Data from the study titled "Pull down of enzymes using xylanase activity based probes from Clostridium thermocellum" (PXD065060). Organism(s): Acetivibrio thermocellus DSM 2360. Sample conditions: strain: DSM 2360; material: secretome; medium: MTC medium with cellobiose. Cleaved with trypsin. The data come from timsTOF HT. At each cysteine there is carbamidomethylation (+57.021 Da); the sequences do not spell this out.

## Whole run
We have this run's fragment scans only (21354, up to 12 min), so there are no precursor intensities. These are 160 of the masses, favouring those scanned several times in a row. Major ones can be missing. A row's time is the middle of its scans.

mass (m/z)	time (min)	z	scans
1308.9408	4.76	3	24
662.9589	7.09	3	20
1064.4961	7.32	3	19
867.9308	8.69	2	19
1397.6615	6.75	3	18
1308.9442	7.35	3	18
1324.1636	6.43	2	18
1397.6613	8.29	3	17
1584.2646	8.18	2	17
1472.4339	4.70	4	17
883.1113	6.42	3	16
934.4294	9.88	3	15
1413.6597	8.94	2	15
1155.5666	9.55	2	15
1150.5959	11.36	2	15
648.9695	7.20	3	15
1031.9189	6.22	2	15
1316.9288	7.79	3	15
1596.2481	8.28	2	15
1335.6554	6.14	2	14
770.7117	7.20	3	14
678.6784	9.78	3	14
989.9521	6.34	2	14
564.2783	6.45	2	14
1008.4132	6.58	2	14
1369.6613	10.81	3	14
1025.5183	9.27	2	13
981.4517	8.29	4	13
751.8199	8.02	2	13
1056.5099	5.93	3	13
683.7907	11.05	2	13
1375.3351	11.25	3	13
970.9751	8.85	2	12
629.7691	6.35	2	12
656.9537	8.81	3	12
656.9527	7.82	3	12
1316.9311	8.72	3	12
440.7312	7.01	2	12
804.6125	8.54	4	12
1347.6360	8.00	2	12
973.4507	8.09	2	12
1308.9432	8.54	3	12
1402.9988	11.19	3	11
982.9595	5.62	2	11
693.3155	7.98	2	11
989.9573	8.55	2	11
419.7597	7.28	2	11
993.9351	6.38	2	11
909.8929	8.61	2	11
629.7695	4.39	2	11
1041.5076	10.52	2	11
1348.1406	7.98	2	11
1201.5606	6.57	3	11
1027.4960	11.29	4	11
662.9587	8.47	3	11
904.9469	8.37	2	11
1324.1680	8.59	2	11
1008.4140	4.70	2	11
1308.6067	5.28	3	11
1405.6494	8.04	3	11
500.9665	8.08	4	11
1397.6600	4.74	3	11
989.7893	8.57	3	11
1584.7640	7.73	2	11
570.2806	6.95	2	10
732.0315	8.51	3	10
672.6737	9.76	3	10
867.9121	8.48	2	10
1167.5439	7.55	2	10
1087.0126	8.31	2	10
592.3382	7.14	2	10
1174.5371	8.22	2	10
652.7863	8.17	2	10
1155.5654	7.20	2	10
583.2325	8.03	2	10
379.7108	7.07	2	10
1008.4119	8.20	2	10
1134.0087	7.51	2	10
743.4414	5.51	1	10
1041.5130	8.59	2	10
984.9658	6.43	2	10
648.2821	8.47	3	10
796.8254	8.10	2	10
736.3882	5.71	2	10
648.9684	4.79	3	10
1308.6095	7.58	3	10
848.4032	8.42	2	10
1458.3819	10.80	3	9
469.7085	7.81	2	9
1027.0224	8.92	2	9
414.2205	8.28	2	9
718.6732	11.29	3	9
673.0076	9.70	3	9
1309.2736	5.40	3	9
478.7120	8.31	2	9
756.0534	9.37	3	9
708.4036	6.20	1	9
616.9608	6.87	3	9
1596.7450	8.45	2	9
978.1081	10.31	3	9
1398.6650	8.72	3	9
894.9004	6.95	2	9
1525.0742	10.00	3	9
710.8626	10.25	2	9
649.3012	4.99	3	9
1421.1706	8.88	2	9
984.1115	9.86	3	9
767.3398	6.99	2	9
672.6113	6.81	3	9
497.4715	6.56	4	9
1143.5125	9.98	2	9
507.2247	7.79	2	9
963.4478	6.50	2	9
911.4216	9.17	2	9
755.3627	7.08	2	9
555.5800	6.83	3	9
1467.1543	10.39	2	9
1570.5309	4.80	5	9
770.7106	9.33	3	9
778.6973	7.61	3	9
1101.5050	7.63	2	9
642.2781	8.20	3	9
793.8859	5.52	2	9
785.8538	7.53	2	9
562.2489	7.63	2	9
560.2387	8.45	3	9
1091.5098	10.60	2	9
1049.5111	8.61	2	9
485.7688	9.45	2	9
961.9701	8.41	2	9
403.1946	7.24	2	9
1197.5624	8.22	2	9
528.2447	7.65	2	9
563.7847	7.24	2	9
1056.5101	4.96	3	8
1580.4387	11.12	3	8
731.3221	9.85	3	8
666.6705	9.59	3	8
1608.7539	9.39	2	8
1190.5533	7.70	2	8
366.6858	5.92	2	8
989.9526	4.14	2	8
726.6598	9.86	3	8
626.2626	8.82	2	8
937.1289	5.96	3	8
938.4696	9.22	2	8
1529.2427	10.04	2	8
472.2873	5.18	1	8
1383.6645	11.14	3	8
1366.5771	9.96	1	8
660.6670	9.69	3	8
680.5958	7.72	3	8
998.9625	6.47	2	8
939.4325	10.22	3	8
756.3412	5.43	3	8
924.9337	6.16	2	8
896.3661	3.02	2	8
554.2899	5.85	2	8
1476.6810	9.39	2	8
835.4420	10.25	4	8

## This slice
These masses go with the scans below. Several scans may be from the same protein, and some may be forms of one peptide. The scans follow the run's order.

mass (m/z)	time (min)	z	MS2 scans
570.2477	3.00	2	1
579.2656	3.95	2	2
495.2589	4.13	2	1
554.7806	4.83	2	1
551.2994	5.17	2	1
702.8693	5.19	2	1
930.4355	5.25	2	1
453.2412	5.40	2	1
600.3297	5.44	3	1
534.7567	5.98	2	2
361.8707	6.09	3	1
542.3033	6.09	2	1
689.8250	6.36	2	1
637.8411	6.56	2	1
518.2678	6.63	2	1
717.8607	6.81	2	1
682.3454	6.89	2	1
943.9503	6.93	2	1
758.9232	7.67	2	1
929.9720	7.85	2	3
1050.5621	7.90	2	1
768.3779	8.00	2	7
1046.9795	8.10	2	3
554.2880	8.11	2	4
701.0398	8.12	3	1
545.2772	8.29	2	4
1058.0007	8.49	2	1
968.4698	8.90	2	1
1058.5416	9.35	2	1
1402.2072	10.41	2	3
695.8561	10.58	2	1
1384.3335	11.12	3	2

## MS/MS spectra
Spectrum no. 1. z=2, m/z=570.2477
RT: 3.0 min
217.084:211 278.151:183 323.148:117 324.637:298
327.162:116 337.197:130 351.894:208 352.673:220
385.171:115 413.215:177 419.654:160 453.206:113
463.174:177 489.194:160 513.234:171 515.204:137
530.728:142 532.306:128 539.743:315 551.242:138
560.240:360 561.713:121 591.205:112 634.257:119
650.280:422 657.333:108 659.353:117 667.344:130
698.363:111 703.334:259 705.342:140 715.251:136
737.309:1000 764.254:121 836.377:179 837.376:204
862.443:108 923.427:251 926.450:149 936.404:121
Proposed peptides:
1) DTSVSENEMK | 0.99
Source protein: Ig domain protein (Cthe_2348, A3DHX1)
Ion assignments: 737.309: y6, 650.280: y5, 923.427: y8, 217.084: b2, 278.151: y2, 836.377: y7, 385.171: b4-18, 453.206: y8-18^2

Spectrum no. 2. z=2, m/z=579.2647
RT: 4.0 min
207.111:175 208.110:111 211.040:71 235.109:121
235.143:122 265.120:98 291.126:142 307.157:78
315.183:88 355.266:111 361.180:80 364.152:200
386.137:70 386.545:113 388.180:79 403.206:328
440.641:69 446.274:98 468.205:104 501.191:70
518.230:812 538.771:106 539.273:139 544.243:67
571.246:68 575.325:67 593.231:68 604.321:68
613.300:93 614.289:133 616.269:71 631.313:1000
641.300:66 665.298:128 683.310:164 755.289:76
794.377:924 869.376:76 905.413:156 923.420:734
Proposed peptides:
1) AYEYIDNNR | 0.99
Source protein: Alcohol dehydrogenase GroES domain protein (Cthe_0388, A3DCE7)
Ion assignments: 631.313: y5, 794.377: y6, 518.230: y4, 923.420: y7, 403.206: y3, 364.152: b3, 207.111: a2, 905.413: y7-18, 614.289: y5-17, 235.109: b2, 613.300: y5-18, 307.157: y5-18^2, 869.376: b7

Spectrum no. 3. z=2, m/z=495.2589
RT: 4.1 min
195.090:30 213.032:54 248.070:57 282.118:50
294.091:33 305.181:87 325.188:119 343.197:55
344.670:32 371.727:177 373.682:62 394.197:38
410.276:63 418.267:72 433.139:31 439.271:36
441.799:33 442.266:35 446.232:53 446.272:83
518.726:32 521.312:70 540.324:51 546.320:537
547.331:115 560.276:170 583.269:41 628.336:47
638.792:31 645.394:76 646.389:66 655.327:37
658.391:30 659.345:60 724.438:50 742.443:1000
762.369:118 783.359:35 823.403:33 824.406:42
Proposed peptides:
1) SCPVGAITGK | 0.99
Source protein: NADH dehydrogenase (Quinone) (Cthe_0429, A3DCI8)
Ion assignments: 742.443: y8, 546.320: y6, 371.727: y8^2, 325.188: int(PVGA), 305.181: y3, 645.394: y7, 418.267: y4, 248.070: b2, 343.197: int(GAIT), 724.438: y8-18

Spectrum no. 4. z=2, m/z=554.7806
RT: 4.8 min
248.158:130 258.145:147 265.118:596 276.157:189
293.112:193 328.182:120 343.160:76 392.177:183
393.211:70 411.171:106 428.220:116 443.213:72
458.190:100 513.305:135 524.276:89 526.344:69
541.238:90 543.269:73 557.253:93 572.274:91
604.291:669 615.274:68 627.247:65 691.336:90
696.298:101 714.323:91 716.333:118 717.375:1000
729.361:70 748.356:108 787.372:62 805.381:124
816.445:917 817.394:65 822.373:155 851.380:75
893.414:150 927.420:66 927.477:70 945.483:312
Proposed peptides:
1) YEVIDNVEK | 0.99
Source protein: Aldehyde-alcohol dehydrogenase (Cthe_0423, A3DCI2)
Ion assignments: 717.375: y6, 816.445: y7, 604.291: y5, 265.118: a2, 945.483: y8, 293.112: b2, 276.157: y2, 392.177: b3, 258.145: y2-18, 716.333: b6-18, 458.190: int(DNVE), 343.160: int(IDN), 927.477: y8-18

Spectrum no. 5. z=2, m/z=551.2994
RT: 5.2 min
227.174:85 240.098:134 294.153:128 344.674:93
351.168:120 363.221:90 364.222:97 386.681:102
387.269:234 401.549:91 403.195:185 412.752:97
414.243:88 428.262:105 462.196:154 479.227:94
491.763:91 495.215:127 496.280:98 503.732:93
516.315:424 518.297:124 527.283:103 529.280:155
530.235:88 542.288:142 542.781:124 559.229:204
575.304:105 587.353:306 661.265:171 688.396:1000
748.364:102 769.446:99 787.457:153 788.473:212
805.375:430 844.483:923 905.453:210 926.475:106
Proposed peptides:
1) EQGVTAELVR | 0.99
Source protein: Triosephosphate isomerase (tpiA, A3DBQ1)
Ion assignments: 688.396: y6, 844.483: y8, 516.315: y4, 587.353: y5, 387.269: y3, 787.457: y7, 542.288: prec-18^2, 240.098: b2-18, 542.781: prec-17^2, 769.446: y7-18, 414.243: y8-17^2

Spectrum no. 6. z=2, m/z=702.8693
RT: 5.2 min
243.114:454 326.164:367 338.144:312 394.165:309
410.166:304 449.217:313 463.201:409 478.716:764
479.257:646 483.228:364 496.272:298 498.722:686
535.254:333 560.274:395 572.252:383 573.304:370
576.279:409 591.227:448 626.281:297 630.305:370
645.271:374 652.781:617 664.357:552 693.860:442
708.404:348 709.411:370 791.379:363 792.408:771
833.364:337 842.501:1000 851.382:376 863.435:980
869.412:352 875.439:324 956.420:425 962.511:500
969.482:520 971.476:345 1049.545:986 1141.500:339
Proposed peptides:
1) GANLSVAEQTVTSK | 0.90
Source protein: CBM-cenC domain-containing protein (Cthe_3096, A3DK12)
Ion assignments: 1049.545: y10, 792.408: y7, 962.511: y9, 693.860: prec-18^2, 573.304: y11-17^2, 971.476: b10

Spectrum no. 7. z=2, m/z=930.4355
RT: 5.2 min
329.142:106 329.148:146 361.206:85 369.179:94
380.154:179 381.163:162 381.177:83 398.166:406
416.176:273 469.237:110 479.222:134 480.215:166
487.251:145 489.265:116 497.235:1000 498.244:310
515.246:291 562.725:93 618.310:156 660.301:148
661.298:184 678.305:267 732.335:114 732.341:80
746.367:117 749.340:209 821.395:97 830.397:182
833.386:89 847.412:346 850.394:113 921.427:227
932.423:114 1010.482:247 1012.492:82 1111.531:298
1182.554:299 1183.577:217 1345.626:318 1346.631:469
Proposed peptides:
1) EAQSVYATYTQEQVDK | 0.99
Source protein: Aldehyde-alcohol dehydrogenase (Cthe_0423, A3DCI2)
Ion assignments: 497.235: b5-18, 1346.631: y11 13C, 398.166: b4-18, 847.412: y7, 1345.626: y11, 1182.554: y10, 1111.531: y9, 515.246: b5, 416.176: b4, 678.305: b6, 1010.482: y8, 921.427: prec-18^2, 749.340: b7, 830.397: y14^2, 618.310: y5, 660.301: b6-18, 329.148: b3, 487.251: a5, 746.367: y6, 489.265: y4, 850.394: b8, 821.395: y14-18^2, 361.206: y3

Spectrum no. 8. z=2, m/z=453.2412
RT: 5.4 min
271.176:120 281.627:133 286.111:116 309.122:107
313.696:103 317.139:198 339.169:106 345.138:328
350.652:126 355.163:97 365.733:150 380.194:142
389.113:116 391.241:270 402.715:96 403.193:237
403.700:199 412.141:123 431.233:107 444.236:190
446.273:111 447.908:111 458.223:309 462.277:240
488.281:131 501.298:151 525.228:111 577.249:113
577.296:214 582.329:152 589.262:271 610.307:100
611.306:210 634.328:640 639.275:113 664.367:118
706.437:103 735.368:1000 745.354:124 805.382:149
Proposed peptides:
1) GLTGDALMK | 0.99
Source protein: Beta-xylanase (Cthe_2590, A3DIL1)
Ion assignments: 735.368: y7, 634.328: y6, 391.241: y3, 462.277: y4, 577.296: y5, 444.236: prec-18^2

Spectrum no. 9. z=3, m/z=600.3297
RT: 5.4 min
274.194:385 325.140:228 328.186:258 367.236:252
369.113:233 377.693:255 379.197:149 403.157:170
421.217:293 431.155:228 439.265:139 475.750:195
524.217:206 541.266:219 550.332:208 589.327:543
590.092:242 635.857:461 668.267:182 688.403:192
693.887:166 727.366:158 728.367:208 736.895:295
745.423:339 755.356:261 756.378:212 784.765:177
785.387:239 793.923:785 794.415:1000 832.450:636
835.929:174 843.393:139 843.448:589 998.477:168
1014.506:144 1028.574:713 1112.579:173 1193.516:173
Proposed peptides:
1) IVDSNNKPVSGVSIDVR | 0.99
Source protein: Beta-xylanase (Cthe_2590, A3DIL1)
Ion assignments: 793.923: y15^2, 1028.574: y10, 832.450: y8, 843.448: y16^2, 589.327: y5, 635.857: y12^2, 745.423: y7, 328.186: b3, 377.693: b7-17^2, 785.387: y15-17^2, 431.155: int(DSNN), 475.750: b9-17^2, 688.403: y6, 439.265: int(NKPV)

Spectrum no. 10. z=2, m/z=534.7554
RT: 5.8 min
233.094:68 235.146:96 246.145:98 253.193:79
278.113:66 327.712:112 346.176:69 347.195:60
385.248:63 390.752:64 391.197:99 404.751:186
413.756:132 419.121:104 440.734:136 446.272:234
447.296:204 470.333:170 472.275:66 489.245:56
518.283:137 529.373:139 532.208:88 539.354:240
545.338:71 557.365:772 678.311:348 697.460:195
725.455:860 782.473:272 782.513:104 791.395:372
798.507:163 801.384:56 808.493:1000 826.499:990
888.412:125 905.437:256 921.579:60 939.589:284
Proposed peptides:
1) YNLCEELK | 0.99
Source protein: Alcohol dehydrogenase GroES domain protein (Cthe_0388, A3DCE7)
Ion assignments: 791.395: y6, 678.311: y5, 905.437: y7, 518.283: y4, 888.412: y7-17, 391.197: b3, 278.113: b2

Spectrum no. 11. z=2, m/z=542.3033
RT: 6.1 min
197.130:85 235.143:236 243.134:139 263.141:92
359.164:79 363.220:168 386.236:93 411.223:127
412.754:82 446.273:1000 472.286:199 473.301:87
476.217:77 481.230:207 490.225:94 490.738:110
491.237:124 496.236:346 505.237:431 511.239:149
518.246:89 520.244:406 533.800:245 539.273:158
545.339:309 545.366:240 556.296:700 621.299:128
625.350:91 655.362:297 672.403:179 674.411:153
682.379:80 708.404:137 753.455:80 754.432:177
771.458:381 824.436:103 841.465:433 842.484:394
Proposed peptides:
1) LESVVPHFR | 0.99
Source protein: Beta-xylanase (Cthe_2590, A3DIL1)
Ion assignments: 556.296: y4, 841.465: y7, 655.362: y5, 754.432: y6, 539.273: y4-17, 243.134: b2, 411.223: b4-18, 824.436: y7-17, 625.350: b6

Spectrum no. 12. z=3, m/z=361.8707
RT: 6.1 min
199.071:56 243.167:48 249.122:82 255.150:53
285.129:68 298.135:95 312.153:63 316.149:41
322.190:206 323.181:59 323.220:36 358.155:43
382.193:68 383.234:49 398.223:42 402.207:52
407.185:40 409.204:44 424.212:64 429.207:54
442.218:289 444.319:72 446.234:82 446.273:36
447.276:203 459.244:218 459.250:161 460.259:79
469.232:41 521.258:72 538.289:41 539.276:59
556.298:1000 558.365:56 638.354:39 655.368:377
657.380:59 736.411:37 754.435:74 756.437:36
The same neutral mass as scan 11, in a different charge state and at about the same time. Shared peaks include that scan's y4, y5 and y6.
Proposed peptides:
1) LESVVPHFR | 0.99
Source protein: Beta-xylanase (Cthe_2590, A3DIL1)
Ion assignments: 556.298: y4, 655.368: y5, 442.218: y3-17, 459.244: y3, 322.190: y2, 446.234: b8-18^2, 754.435: y6, 312.153: b3-18, 539.276: y4-17, 538.289: y4-18, 316.149: int(ESV)

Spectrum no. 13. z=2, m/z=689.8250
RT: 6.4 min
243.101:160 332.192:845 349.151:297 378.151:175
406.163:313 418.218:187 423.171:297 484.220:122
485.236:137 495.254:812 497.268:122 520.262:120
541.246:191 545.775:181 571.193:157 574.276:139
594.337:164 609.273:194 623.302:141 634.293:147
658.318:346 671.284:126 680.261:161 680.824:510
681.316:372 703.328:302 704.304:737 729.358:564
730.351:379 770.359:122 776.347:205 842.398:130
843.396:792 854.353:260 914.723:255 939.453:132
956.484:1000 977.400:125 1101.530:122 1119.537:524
Proposed peptides:
1) QMYLNAYYGGAK | 0.99
Source protein: Aldehyde-alcohol dehydrogenase (Cthe_0423, A3DCI2)
Ion assignments: 956.484: y9, 332.192: y4, 495.254: y5, 843.396: y8, 704.304: b6-17, 729.358: y7, 1119.537: y10, 680.824: prec-18^2, 681.316: prec-17^2, 658.318: y6, 703.328: b6-18, 349.151: int(NAY), 423.171: b3, 939.453: y9-17

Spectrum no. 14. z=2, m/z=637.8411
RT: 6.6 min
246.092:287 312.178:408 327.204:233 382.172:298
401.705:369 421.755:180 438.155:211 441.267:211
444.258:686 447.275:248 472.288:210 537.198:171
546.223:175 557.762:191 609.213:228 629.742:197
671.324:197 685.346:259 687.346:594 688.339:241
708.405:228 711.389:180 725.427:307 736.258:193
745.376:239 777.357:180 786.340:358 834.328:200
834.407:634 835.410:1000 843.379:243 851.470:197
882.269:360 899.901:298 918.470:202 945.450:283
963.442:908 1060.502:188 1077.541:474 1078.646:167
Proposed peptides:
1) VVIEFNEPATR | 0.90
Source protein: Ig domain protein (Cthe_2348, A3DHX1)
Ion assignments: 963.442: y8, 444.258: y4, 834.407: y7, 687.346: y6, 945.450: y8-18, 685.346: b6-17, 441.267: b4

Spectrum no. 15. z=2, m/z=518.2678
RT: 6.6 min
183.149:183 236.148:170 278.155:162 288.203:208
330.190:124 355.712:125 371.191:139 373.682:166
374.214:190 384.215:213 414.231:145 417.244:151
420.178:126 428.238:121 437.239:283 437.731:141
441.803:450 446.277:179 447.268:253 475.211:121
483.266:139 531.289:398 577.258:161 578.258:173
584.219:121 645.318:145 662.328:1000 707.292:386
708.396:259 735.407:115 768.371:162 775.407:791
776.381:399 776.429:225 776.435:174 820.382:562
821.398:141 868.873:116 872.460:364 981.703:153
Proposed peptides:
1) YPLMNEIR | 0.99
Source protein: Aldehyde-alcohol dehydrogenase (Cthe_0423, A3DCI2)
Ion assignments: 662.328: y5, 775.407: y6, 531.289: y4, 872.460: y7, 288.203: y2, 417.244: y3

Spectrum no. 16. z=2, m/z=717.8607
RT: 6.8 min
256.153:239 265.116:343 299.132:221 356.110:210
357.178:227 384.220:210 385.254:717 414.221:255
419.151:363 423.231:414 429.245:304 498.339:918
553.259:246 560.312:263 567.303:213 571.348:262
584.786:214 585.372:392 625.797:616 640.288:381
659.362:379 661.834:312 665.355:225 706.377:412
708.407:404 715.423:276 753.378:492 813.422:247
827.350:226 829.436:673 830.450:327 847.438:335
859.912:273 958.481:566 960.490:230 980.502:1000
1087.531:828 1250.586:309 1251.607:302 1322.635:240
Proposed peptides:
1) AIYEEDESLPIR | 0.99
Source protein: Hydrogenase, Fe-only (Cthe_0342, A3DCA1)
Ion assignments: 498.339: y4, 1087.531: y9, 385.254: y3, 829.436: y7, 625.797: y10^2, 958.481: y8, 585.372: y5, 1250.586: y10

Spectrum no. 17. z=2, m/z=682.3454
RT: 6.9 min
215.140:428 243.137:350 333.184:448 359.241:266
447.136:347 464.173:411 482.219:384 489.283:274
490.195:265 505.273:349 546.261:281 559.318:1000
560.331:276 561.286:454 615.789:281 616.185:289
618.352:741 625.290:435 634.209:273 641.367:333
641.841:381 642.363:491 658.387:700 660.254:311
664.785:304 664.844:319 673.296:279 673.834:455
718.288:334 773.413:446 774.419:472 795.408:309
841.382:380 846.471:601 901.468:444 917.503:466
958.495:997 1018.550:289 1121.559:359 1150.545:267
Proposed peptides:
1) ELYGQDVAEAIR | 0.99
Source protein: Triosephosphate isomerase (tpiA, A3DBQ1)
Ion assignments: 559.318: y5, 958.495: y9, 658.387: y6, 673.834: prec-17^2, 561.286: y10^2, 773.413: y7, 901.468: y8, 215.140: a2, 1121.559: y10, 243.137: b2, 641.367: y6-17, 359.241: y3

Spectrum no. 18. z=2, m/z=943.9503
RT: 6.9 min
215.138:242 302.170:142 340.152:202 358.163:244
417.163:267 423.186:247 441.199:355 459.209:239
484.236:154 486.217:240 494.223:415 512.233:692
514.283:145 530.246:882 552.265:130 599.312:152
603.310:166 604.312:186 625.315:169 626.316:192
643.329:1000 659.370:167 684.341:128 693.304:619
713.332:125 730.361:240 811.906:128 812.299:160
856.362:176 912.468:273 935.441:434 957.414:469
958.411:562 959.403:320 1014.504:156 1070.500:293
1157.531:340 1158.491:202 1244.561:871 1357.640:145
Proposed peptides:
1) EIDTAISSITYDSNETK | 0.99
Source protein: Ig domain protein (Cthe_2348, A3DHX1)
Ion assignments: 643.329: b6, 530.246: b5, 1244.561: y11, 512.233: b5-18, 693.304: y6, 958.411: y8 13C, 957.414: y8, 935.441: prec-17^2, 441.199: b4-18, 1157.531: y10, 1070.500: y9, 912.468: b9-18, 358.163: b3, 215.138: a2, 730.361: b7, 459.209: b4, 340.152: b3-18, 856.362: y7, 625.315: b6-18, 1357.640: y12, 302.170: int(SIT)

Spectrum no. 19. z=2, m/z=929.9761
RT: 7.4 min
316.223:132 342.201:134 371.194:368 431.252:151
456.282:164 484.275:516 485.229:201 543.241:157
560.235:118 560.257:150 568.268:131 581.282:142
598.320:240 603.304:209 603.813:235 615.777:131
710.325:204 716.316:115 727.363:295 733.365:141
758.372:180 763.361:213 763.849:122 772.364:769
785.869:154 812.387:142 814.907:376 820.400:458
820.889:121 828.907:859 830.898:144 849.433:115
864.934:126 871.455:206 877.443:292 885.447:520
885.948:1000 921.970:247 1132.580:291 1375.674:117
Proposed peptides:
1) IAADLNEDGKVNSTDLLA | 0.99
Source protein: Beta-xylanase (Cthe_1838, A3DGI0)
Ion assignments: 885.948: b17^2 13C, 828.907: b16^2, 772.364: b15^2, 885.447: b17^2, 484.275: b5, 820.400: b16-17^2, 371.194: b4, 727.363: b7, 1132.580: y11, 598.320: b6, 763.361: b15-18^2, 710.325: b7-17, 456.282: a5, 431.252: y4, 581.282: b6-17, 733.365: y7, 342.201: int(DLL), 316.223: y3, 763.849: b15-17^2, 1375.674: y13

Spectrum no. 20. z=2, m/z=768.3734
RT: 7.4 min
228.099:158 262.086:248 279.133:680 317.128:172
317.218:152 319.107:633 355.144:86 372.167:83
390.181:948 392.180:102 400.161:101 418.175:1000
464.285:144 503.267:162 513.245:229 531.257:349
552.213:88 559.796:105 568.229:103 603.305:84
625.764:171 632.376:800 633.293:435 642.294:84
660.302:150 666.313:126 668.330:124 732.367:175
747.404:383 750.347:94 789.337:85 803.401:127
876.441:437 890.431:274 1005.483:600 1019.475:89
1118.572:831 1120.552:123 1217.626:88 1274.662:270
Proposed peptides:
1) TCGVIEEDPAFGIK | 0.99
Source protein: Aldehyde-alcohol dehydrogenase (Cthe_0423, A3DCI2)
Ion assignments: 418.175: b4, 390.181: a4, 1118.572: y10, 632.376: y6, 319.107: b3, 1005.483: y9, 876.441: y8, 747.404: y7, 531.257: b5, 1274.662: y12, 262.086: b2, 513.245: b5-18, 317.128: int(CGV), 503.267: a5, 317.218: y3, 660.302: b6, 464.285: y4, 559.796: y10^2, 400.161: b4-18, 1217.626: y11, 789.337: b7, 642.294: b6-18

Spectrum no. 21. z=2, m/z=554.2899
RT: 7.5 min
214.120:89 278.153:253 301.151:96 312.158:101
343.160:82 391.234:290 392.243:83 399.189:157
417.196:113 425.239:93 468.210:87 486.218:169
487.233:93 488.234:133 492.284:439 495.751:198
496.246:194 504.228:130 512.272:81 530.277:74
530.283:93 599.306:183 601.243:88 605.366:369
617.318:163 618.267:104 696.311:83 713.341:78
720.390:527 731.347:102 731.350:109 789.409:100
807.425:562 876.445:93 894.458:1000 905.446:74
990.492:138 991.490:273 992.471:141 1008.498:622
Proposed peptides:
1) VNSSDLTLMK | 0.99
Source protein: Beta-xylanase (Cthe_1838, A3DGI0)
Ion assignments: 894.458: y8, 1008.498: y9, 807.425: y7, 720.390: y6, 492.284: y4, 605.366: y5, 391.234: y3, 278.153: y2, 495.751: y9-18^2, 496.246: y9-17^2, 990.492: y9-18, 417.196: int(SDLT), 789.409: y7-18, 301.151: b3, 876.445: y8-18, 214.120: b2

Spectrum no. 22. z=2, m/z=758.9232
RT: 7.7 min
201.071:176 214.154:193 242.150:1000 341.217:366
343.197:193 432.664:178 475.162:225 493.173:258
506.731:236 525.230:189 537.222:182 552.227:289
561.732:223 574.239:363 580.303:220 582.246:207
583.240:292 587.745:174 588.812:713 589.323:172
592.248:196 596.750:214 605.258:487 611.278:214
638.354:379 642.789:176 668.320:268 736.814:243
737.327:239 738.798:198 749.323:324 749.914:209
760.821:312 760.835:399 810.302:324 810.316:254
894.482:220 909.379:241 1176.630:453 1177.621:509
Proposed peptides:
1) IQVPANYTVLEAAK | 0.60
Source protein: Hydrogenase, Fe-only (Cthe_0342, A3DCA1), if the peptide is right
Ion assignments: 242.150: b2, 588.812: y11^2, 1176.630: y11, 638.354: y12^2, 341.217: b3, 894.482: y8, 580.303: y11-17^2, 749.914: prec-18^2, 214.154: a2

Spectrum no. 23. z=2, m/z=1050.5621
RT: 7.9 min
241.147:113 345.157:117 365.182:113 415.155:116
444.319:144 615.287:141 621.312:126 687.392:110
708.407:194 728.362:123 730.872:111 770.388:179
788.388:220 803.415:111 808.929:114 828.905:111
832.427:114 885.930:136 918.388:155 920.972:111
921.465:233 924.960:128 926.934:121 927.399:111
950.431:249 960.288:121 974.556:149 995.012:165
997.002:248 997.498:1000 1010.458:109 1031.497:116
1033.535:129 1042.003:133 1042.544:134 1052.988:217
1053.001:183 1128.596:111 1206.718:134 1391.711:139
Proposed peptides:
1) IAADLNEDGKVNSTDLLALK | 0.90
Source protein: Beta-xylanase (Cthe_1838, A3DGI0)
Ion assignments: 974.556: y9, 444.319: y4, 808.929: y15^2, 828.905: b16^2, 920.972: b18^2, 687.392: y13^2

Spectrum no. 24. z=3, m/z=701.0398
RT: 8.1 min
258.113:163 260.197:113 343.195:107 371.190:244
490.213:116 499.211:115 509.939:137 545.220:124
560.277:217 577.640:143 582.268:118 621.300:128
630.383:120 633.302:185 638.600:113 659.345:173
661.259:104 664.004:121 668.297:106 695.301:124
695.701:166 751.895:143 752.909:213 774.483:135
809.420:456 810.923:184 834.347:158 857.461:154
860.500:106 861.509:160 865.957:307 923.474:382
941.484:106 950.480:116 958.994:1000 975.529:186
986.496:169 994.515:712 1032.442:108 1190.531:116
Proposed peptides:
1) IAADLNEDGKVN(+0.98)STDLLALK | 0.80
2) IAADLN(+0.98)EDGKVNSTDLLALK | 0.10
The fragments leave the site open.
Source protein: Beta-xylanase (Cthe_1838, A3DGI0)
Ion assignments under the best match: 958.994: y18^2, 994.515: y19^2, 809.420: y15^2, 923.474: y17^2, 865.957: y16^2, 371.190: b4, 975.529: y9, 857.461: y16-17^2, 621.300: b12^2, 950.480: y18-17^2, 260.197: y2, 343.195: a4, 860.500: y8

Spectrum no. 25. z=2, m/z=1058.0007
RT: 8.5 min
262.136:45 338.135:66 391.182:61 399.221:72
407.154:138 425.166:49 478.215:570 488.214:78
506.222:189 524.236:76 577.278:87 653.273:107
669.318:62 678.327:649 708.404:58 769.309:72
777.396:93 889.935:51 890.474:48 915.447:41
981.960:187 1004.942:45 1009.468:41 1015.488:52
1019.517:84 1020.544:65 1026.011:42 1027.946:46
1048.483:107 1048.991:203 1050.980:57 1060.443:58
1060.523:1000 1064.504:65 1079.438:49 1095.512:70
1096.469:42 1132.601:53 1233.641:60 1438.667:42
Proposed peptides:
1) SSYSVEDNTIELVTVSEDK | 0.99
Source protein: Ig domain protein (Cthe_2348, A3DHX1)
Ion assignments: 678.327: y6, 478.215: y4, 1048.991: prec-18^2, 506.222: b5-18, 407.154: b4-18, 653.273: b6, 777.396: y7, 577.278: y5, 1019.517: y9, 524.236: b5, 338.135: b3, 391.182: y3, 1233.641: y11, 1132.601: y10, 425.166: b4, 1079.438: b10-17, 890.474: y8, 262.136: y2, 1096.469: b10

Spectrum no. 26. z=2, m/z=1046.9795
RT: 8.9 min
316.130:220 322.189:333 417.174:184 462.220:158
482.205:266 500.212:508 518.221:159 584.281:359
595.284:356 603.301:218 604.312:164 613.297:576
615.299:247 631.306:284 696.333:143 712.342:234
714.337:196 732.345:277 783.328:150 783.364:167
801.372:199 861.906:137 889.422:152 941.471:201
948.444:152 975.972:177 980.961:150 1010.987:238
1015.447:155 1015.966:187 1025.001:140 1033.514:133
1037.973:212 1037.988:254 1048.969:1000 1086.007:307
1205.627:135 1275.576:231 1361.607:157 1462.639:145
Proposed peptides:
1) EWTTITSGTTDSTGAFDFR | 0.99
Source protein: Beta-xylanase (Cthe_2590, A3DIL1)
Ion assignments: 613.297: b5-18, 500.212: b4-18, 584.281: y4, 322.189: y2, 631.306: b5, 732.345: b6, 712.342: y6, 316.130: b2, 1037.973: prec-18^2, 801.372: b7-18, 714.337: b6-18, 417.174: b3, 518.221: b4, 1361.607: y13, 1015.447: y9, 889.422: y17^2, 1462.639: y14

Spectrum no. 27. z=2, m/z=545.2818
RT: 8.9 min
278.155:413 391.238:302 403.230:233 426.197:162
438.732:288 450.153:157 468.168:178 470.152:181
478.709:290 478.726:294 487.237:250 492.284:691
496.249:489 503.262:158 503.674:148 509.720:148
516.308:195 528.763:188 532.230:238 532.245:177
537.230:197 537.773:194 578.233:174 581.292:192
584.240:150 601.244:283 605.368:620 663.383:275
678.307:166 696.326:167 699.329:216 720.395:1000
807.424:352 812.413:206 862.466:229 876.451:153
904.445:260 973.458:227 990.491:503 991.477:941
Relative to scan 21, the neutral mass is about 18.02 Da lighter. Shared peaks include scan 21's y2, y3, y4, y5, y6 and y7. Shifted by that mass: that scan's y8 to 876.451, y9 to 990.491.
Proposed peptides:
1) VNS(-18.01)SDLTLMK | 0.90
Source protein: Beta-xylanase (Cthe_1838, A3DGI0)
Ion assignments: 720.395: y6, 492.284: y4, 605.368: y5, 990.491: y9, 278.155: y2, 807.424: y7, 391.238: y3, 438.732: y8^2, 487.237: y9-17^2, 973.458: y9-17, 699.329: b7, 812.413: b8, 468.168: b5-17, 876.451: y8

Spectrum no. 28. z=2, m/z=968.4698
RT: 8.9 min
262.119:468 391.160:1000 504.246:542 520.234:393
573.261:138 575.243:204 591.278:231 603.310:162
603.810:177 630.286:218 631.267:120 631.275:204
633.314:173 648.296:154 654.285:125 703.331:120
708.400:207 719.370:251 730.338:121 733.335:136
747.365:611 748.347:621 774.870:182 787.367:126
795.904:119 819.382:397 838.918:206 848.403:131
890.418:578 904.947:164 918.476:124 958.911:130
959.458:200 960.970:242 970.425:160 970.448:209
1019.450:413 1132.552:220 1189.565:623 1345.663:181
Proposed peptides:
1) NFELSGVGLEAADLNSDGK | 0.99
Source protein: Beta-xylanase (Cthe_2590, A3DIL1)
Ion assignments: 391.160: b3, 1189.565: y12, 748.347: y7, 747.365: b7, 890.418: y9, 504.246: b4, 262.119: b2, 1019.450: y10, 819.382: y8, 520.234: y5, 719.370: a7, 591.278: b5, 1132.552: y11, 630.286: b6-18, 631.275: b6-17, 959.458: prec-18^2, 1345.663: y14, 633.314: y6, 648.296: b6, 573.261: b5-18, 787.367: b8-17, 730.338: b7-17

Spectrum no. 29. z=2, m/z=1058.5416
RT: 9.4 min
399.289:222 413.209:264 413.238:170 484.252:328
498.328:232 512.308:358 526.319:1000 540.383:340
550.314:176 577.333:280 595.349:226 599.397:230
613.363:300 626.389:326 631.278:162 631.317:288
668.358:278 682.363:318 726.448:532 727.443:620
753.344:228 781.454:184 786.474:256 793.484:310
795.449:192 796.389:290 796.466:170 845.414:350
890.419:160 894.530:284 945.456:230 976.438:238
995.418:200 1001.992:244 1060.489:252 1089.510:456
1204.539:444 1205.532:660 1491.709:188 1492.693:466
Proposed peptides:
1) ILIGEVTSVDISEEFAHEK | 0.99
Source protein: Aldehyde-alcohol dehydrogenase (Cthe_0423, A3DCI2)
Ion assignments: 526.319: b5, 1205.532: y10 13C, 726.448: b7, 1089.510: y9, 1204.539: y10, 484.252: y4, 631.317: y5, 894.530: b9-18, 413.209: y3, 1001.992: y18^2, 976.438: y8, 498.328: a5, 945.456: y17^2, 795.449: b8-18, 1491.709: y13, 413.238: int(LIGE)

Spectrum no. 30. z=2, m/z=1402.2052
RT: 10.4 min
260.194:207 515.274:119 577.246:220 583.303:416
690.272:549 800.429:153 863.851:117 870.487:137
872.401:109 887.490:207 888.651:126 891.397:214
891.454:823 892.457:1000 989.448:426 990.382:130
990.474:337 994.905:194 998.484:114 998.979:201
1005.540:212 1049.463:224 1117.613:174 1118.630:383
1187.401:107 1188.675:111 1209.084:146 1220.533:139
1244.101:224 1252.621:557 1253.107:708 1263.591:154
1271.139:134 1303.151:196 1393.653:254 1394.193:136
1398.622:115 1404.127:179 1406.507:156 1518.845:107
Proposed peptides:
1) TVVPADYENPEAESIALIGPNSFEIK | 0.90
Source protein: Ig domain protein (Cthe_2348, A3DHX1)
Ion assignments: 891.454: y8, 1252.621: y23^2, 989.448: b9, 583.303: b6, 1393.653: prec-17^2, 1244.101: y23-17^2, 260.194: y2, 1117.613: y10

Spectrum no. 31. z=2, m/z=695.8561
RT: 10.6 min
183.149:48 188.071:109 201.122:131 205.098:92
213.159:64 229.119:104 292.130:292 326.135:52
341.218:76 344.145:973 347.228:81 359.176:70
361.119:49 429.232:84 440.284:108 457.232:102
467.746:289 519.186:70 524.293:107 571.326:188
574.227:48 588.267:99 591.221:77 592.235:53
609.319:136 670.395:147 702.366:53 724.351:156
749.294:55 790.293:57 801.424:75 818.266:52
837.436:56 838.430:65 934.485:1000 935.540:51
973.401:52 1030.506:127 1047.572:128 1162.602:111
Proposed peptides:
1) DLDLPLDFDSLK | 0.99
Source protein: NADH dehydrogenase (Quinone) (Cthe_0429, A3DCI8)
Ion assignments: 934.485: y8, 344.145: b3, 467.746: y8^2, 724.351: y6, 609.319: y5, 201.122: a2, 1047.572: y9, 1162.602: y10, 524.293: y9^2, 229.119: b2, 457.232: b4, 588.267: int(PLDFD), 429.232: a4, 347.228: y3, 837.436: y7, 326.135: b3-18

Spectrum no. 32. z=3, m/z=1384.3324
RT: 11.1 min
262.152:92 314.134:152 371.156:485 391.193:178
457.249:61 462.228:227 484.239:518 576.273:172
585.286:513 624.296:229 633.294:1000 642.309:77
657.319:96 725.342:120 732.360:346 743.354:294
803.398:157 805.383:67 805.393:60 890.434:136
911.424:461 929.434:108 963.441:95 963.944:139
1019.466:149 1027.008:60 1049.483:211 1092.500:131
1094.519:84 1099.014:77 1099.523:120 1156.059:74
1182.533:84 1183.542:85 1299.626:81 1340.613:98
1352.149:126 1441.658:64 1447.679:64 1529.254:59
Proposed peptides: no peptide assigned

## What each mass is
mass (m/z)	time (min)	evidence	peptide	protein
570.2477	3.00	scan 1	DTSVSENEMK	Ig domain protein (A3DHX1)
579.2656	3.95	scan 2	AYEYIDNNR	Alcohol dehydrogenase GroES domain protein (A3DCE7)
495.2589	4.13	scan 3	SCPVGAITGK	NADH dehydrogenase (Quinone) (A3DCI8)
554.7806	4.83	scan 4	YEVIDNVEK	Aldehyde-alcohol dehydrogenase (A3DCI2)
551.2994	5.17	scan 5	EQGVTAELVR	tpiA
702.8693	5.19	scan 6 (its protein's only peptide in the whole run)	GANLSVAEQTVTSK	CBM-cenC domain-containing protein (A3DK12) (rests on one peptide)
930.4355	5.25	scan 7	EAQSVYATYTQEQVDK	Aldehyde-alcohol dehydrogenase (A3DCI2)
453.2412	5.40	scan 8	GLTGDALMK	Beta-xylanase (A3DIL1)
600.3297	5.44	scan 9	IVDSNNKPVSGVSIDVR	Beta-xylanase (A3DIL1)
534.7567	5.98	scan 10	YNLCEELK	Alcohol dehydrogenase GroES domain protein (A3DCE7)
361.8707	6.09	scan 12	LESVVPHFR	Beta-xylanase (A3DIL1)
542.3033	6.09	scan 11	LESVVPHFR	Beta-xylanase (A3DIL1)
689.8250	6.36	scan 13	QMYLNAYYGGAK	Aldehyde-alcohol dehydrogenase (A3DCI2)
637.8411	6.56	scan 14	VVIEFNEPATR	Ig domain protein (A3DHX1)
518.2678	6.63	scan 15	YPLMNEIR	Aldehyde-alcohol dehydrogenase (A3DCI2)
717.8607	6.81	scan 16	AIYEEDESLPIR	Hydrogenase, Fe-only (A3DCA1)
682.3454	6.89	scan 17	ELYGQDVAEAIR	tpiA
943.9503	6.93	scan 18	EIDTAISSITYDSNETK	Ig domain protein (A3DHX1)
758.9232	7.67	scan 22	IQVPANYTVLEAAK (uncertain)	Hydrogenase, Fe-only (A3DCA1), if the peptide is right
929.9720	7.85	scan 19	IAADLNEDGKVNSTDLLA	Beta-xylanase (A3DGI0)
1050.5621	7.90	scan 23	IAADLNEDGKVNSTDLLALK	Beta-xylanase (A3DGI0)
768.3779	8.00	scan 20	TCGVIEEDPAFGIK	Aldehyde-alcohol dehydrogenase (A3DCI2)
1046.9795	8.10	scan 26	EWTTITSGTTDSTGAFDFR	Beta-xylanase (A3DIL1)
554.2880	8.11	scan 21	VNSSDLTLMK	Beta-xylanase (A3DGI0)
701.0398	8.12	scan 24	IAADLNEDGKVN(+0.98)STDLLALK (site uncertain)	Beta-xylanase (A3DGI0)
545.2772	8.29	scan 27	VNS(-18.01)SDLTLMK	Beta-xylanase (A3DGI0)
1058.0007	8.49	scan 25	SSYSVEDNTIELVTVSEDK	Ig domain protein (A3DHX1)
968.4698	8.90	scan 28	NFELSGVGLEAADLNSDGK	Beta-xylanase (A3DIL1)
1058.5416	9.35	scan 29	ILIGEVTSVDISEEFAHEK	Aldehyde-alcohol dehydrogenase (A3DCI2)
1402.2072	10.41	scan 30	TVVPADYENPEAESIALIGPNSFEIK	Ig domain protein (A3DHX1)
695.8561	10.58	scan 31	DLDLPLDFDSLK	NADH dehydrogenase (Quinone) (A3DCI8)
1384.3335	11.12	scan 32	no label	-

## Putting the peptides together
- Scans 1, 14, 18, 25 and 30: 5 peptides of Ig domain protein (Cthe_2348, A3DHX1). These scans cover residues 338-356, 390-415, 506-516, 653-669 and 692-701 of its 1036 residues.
- Scans 2 and 10: 2 peptides of Alcohol dehydrogenase GroES domain protein (Cthe_0388, A3DCE7). These scans cover residues 100-107 and 321-329 of its 344 residues.
- Scans 3 and 31: 2 peptides of NADH dehydrogenase (Quinone) (Cthe_0429, A3DCI8). These scans cover residues 435-446 and 585-594 of its 624 residues.
- Scans 4, 7, 13, 15, 20 and 29: 6 peptides of Aldehyde-alcohol dehydrogenase (Cthe_0423, A3DCI2). These scans cover residues 8-16, 26-41, 93-106, 324-342 and 853-872 of its 873 residues.
- Scans 5 and 17: 2 peptides of Triosephosphate isomerase (tpiA, A3DBQ1). These scans cover residues 135-144 and 196-207 of its 251 residues.
- Scans 8, 9, 11, 12, 26 and 28: 5 peptides of Beta-xylanase (Cthe_2590, A3DIL1). These scans cover residues 203-219, 308-316, 322-330, 508-526 and 597-615 of its 639 residues.
- Scans 19, 21, 23, 24 and 27: 3 peptides of Beta-xylanase (Cthe_1838, A3DGI0). These scans cover residues 567-576 and 593-612 of its 619 residues.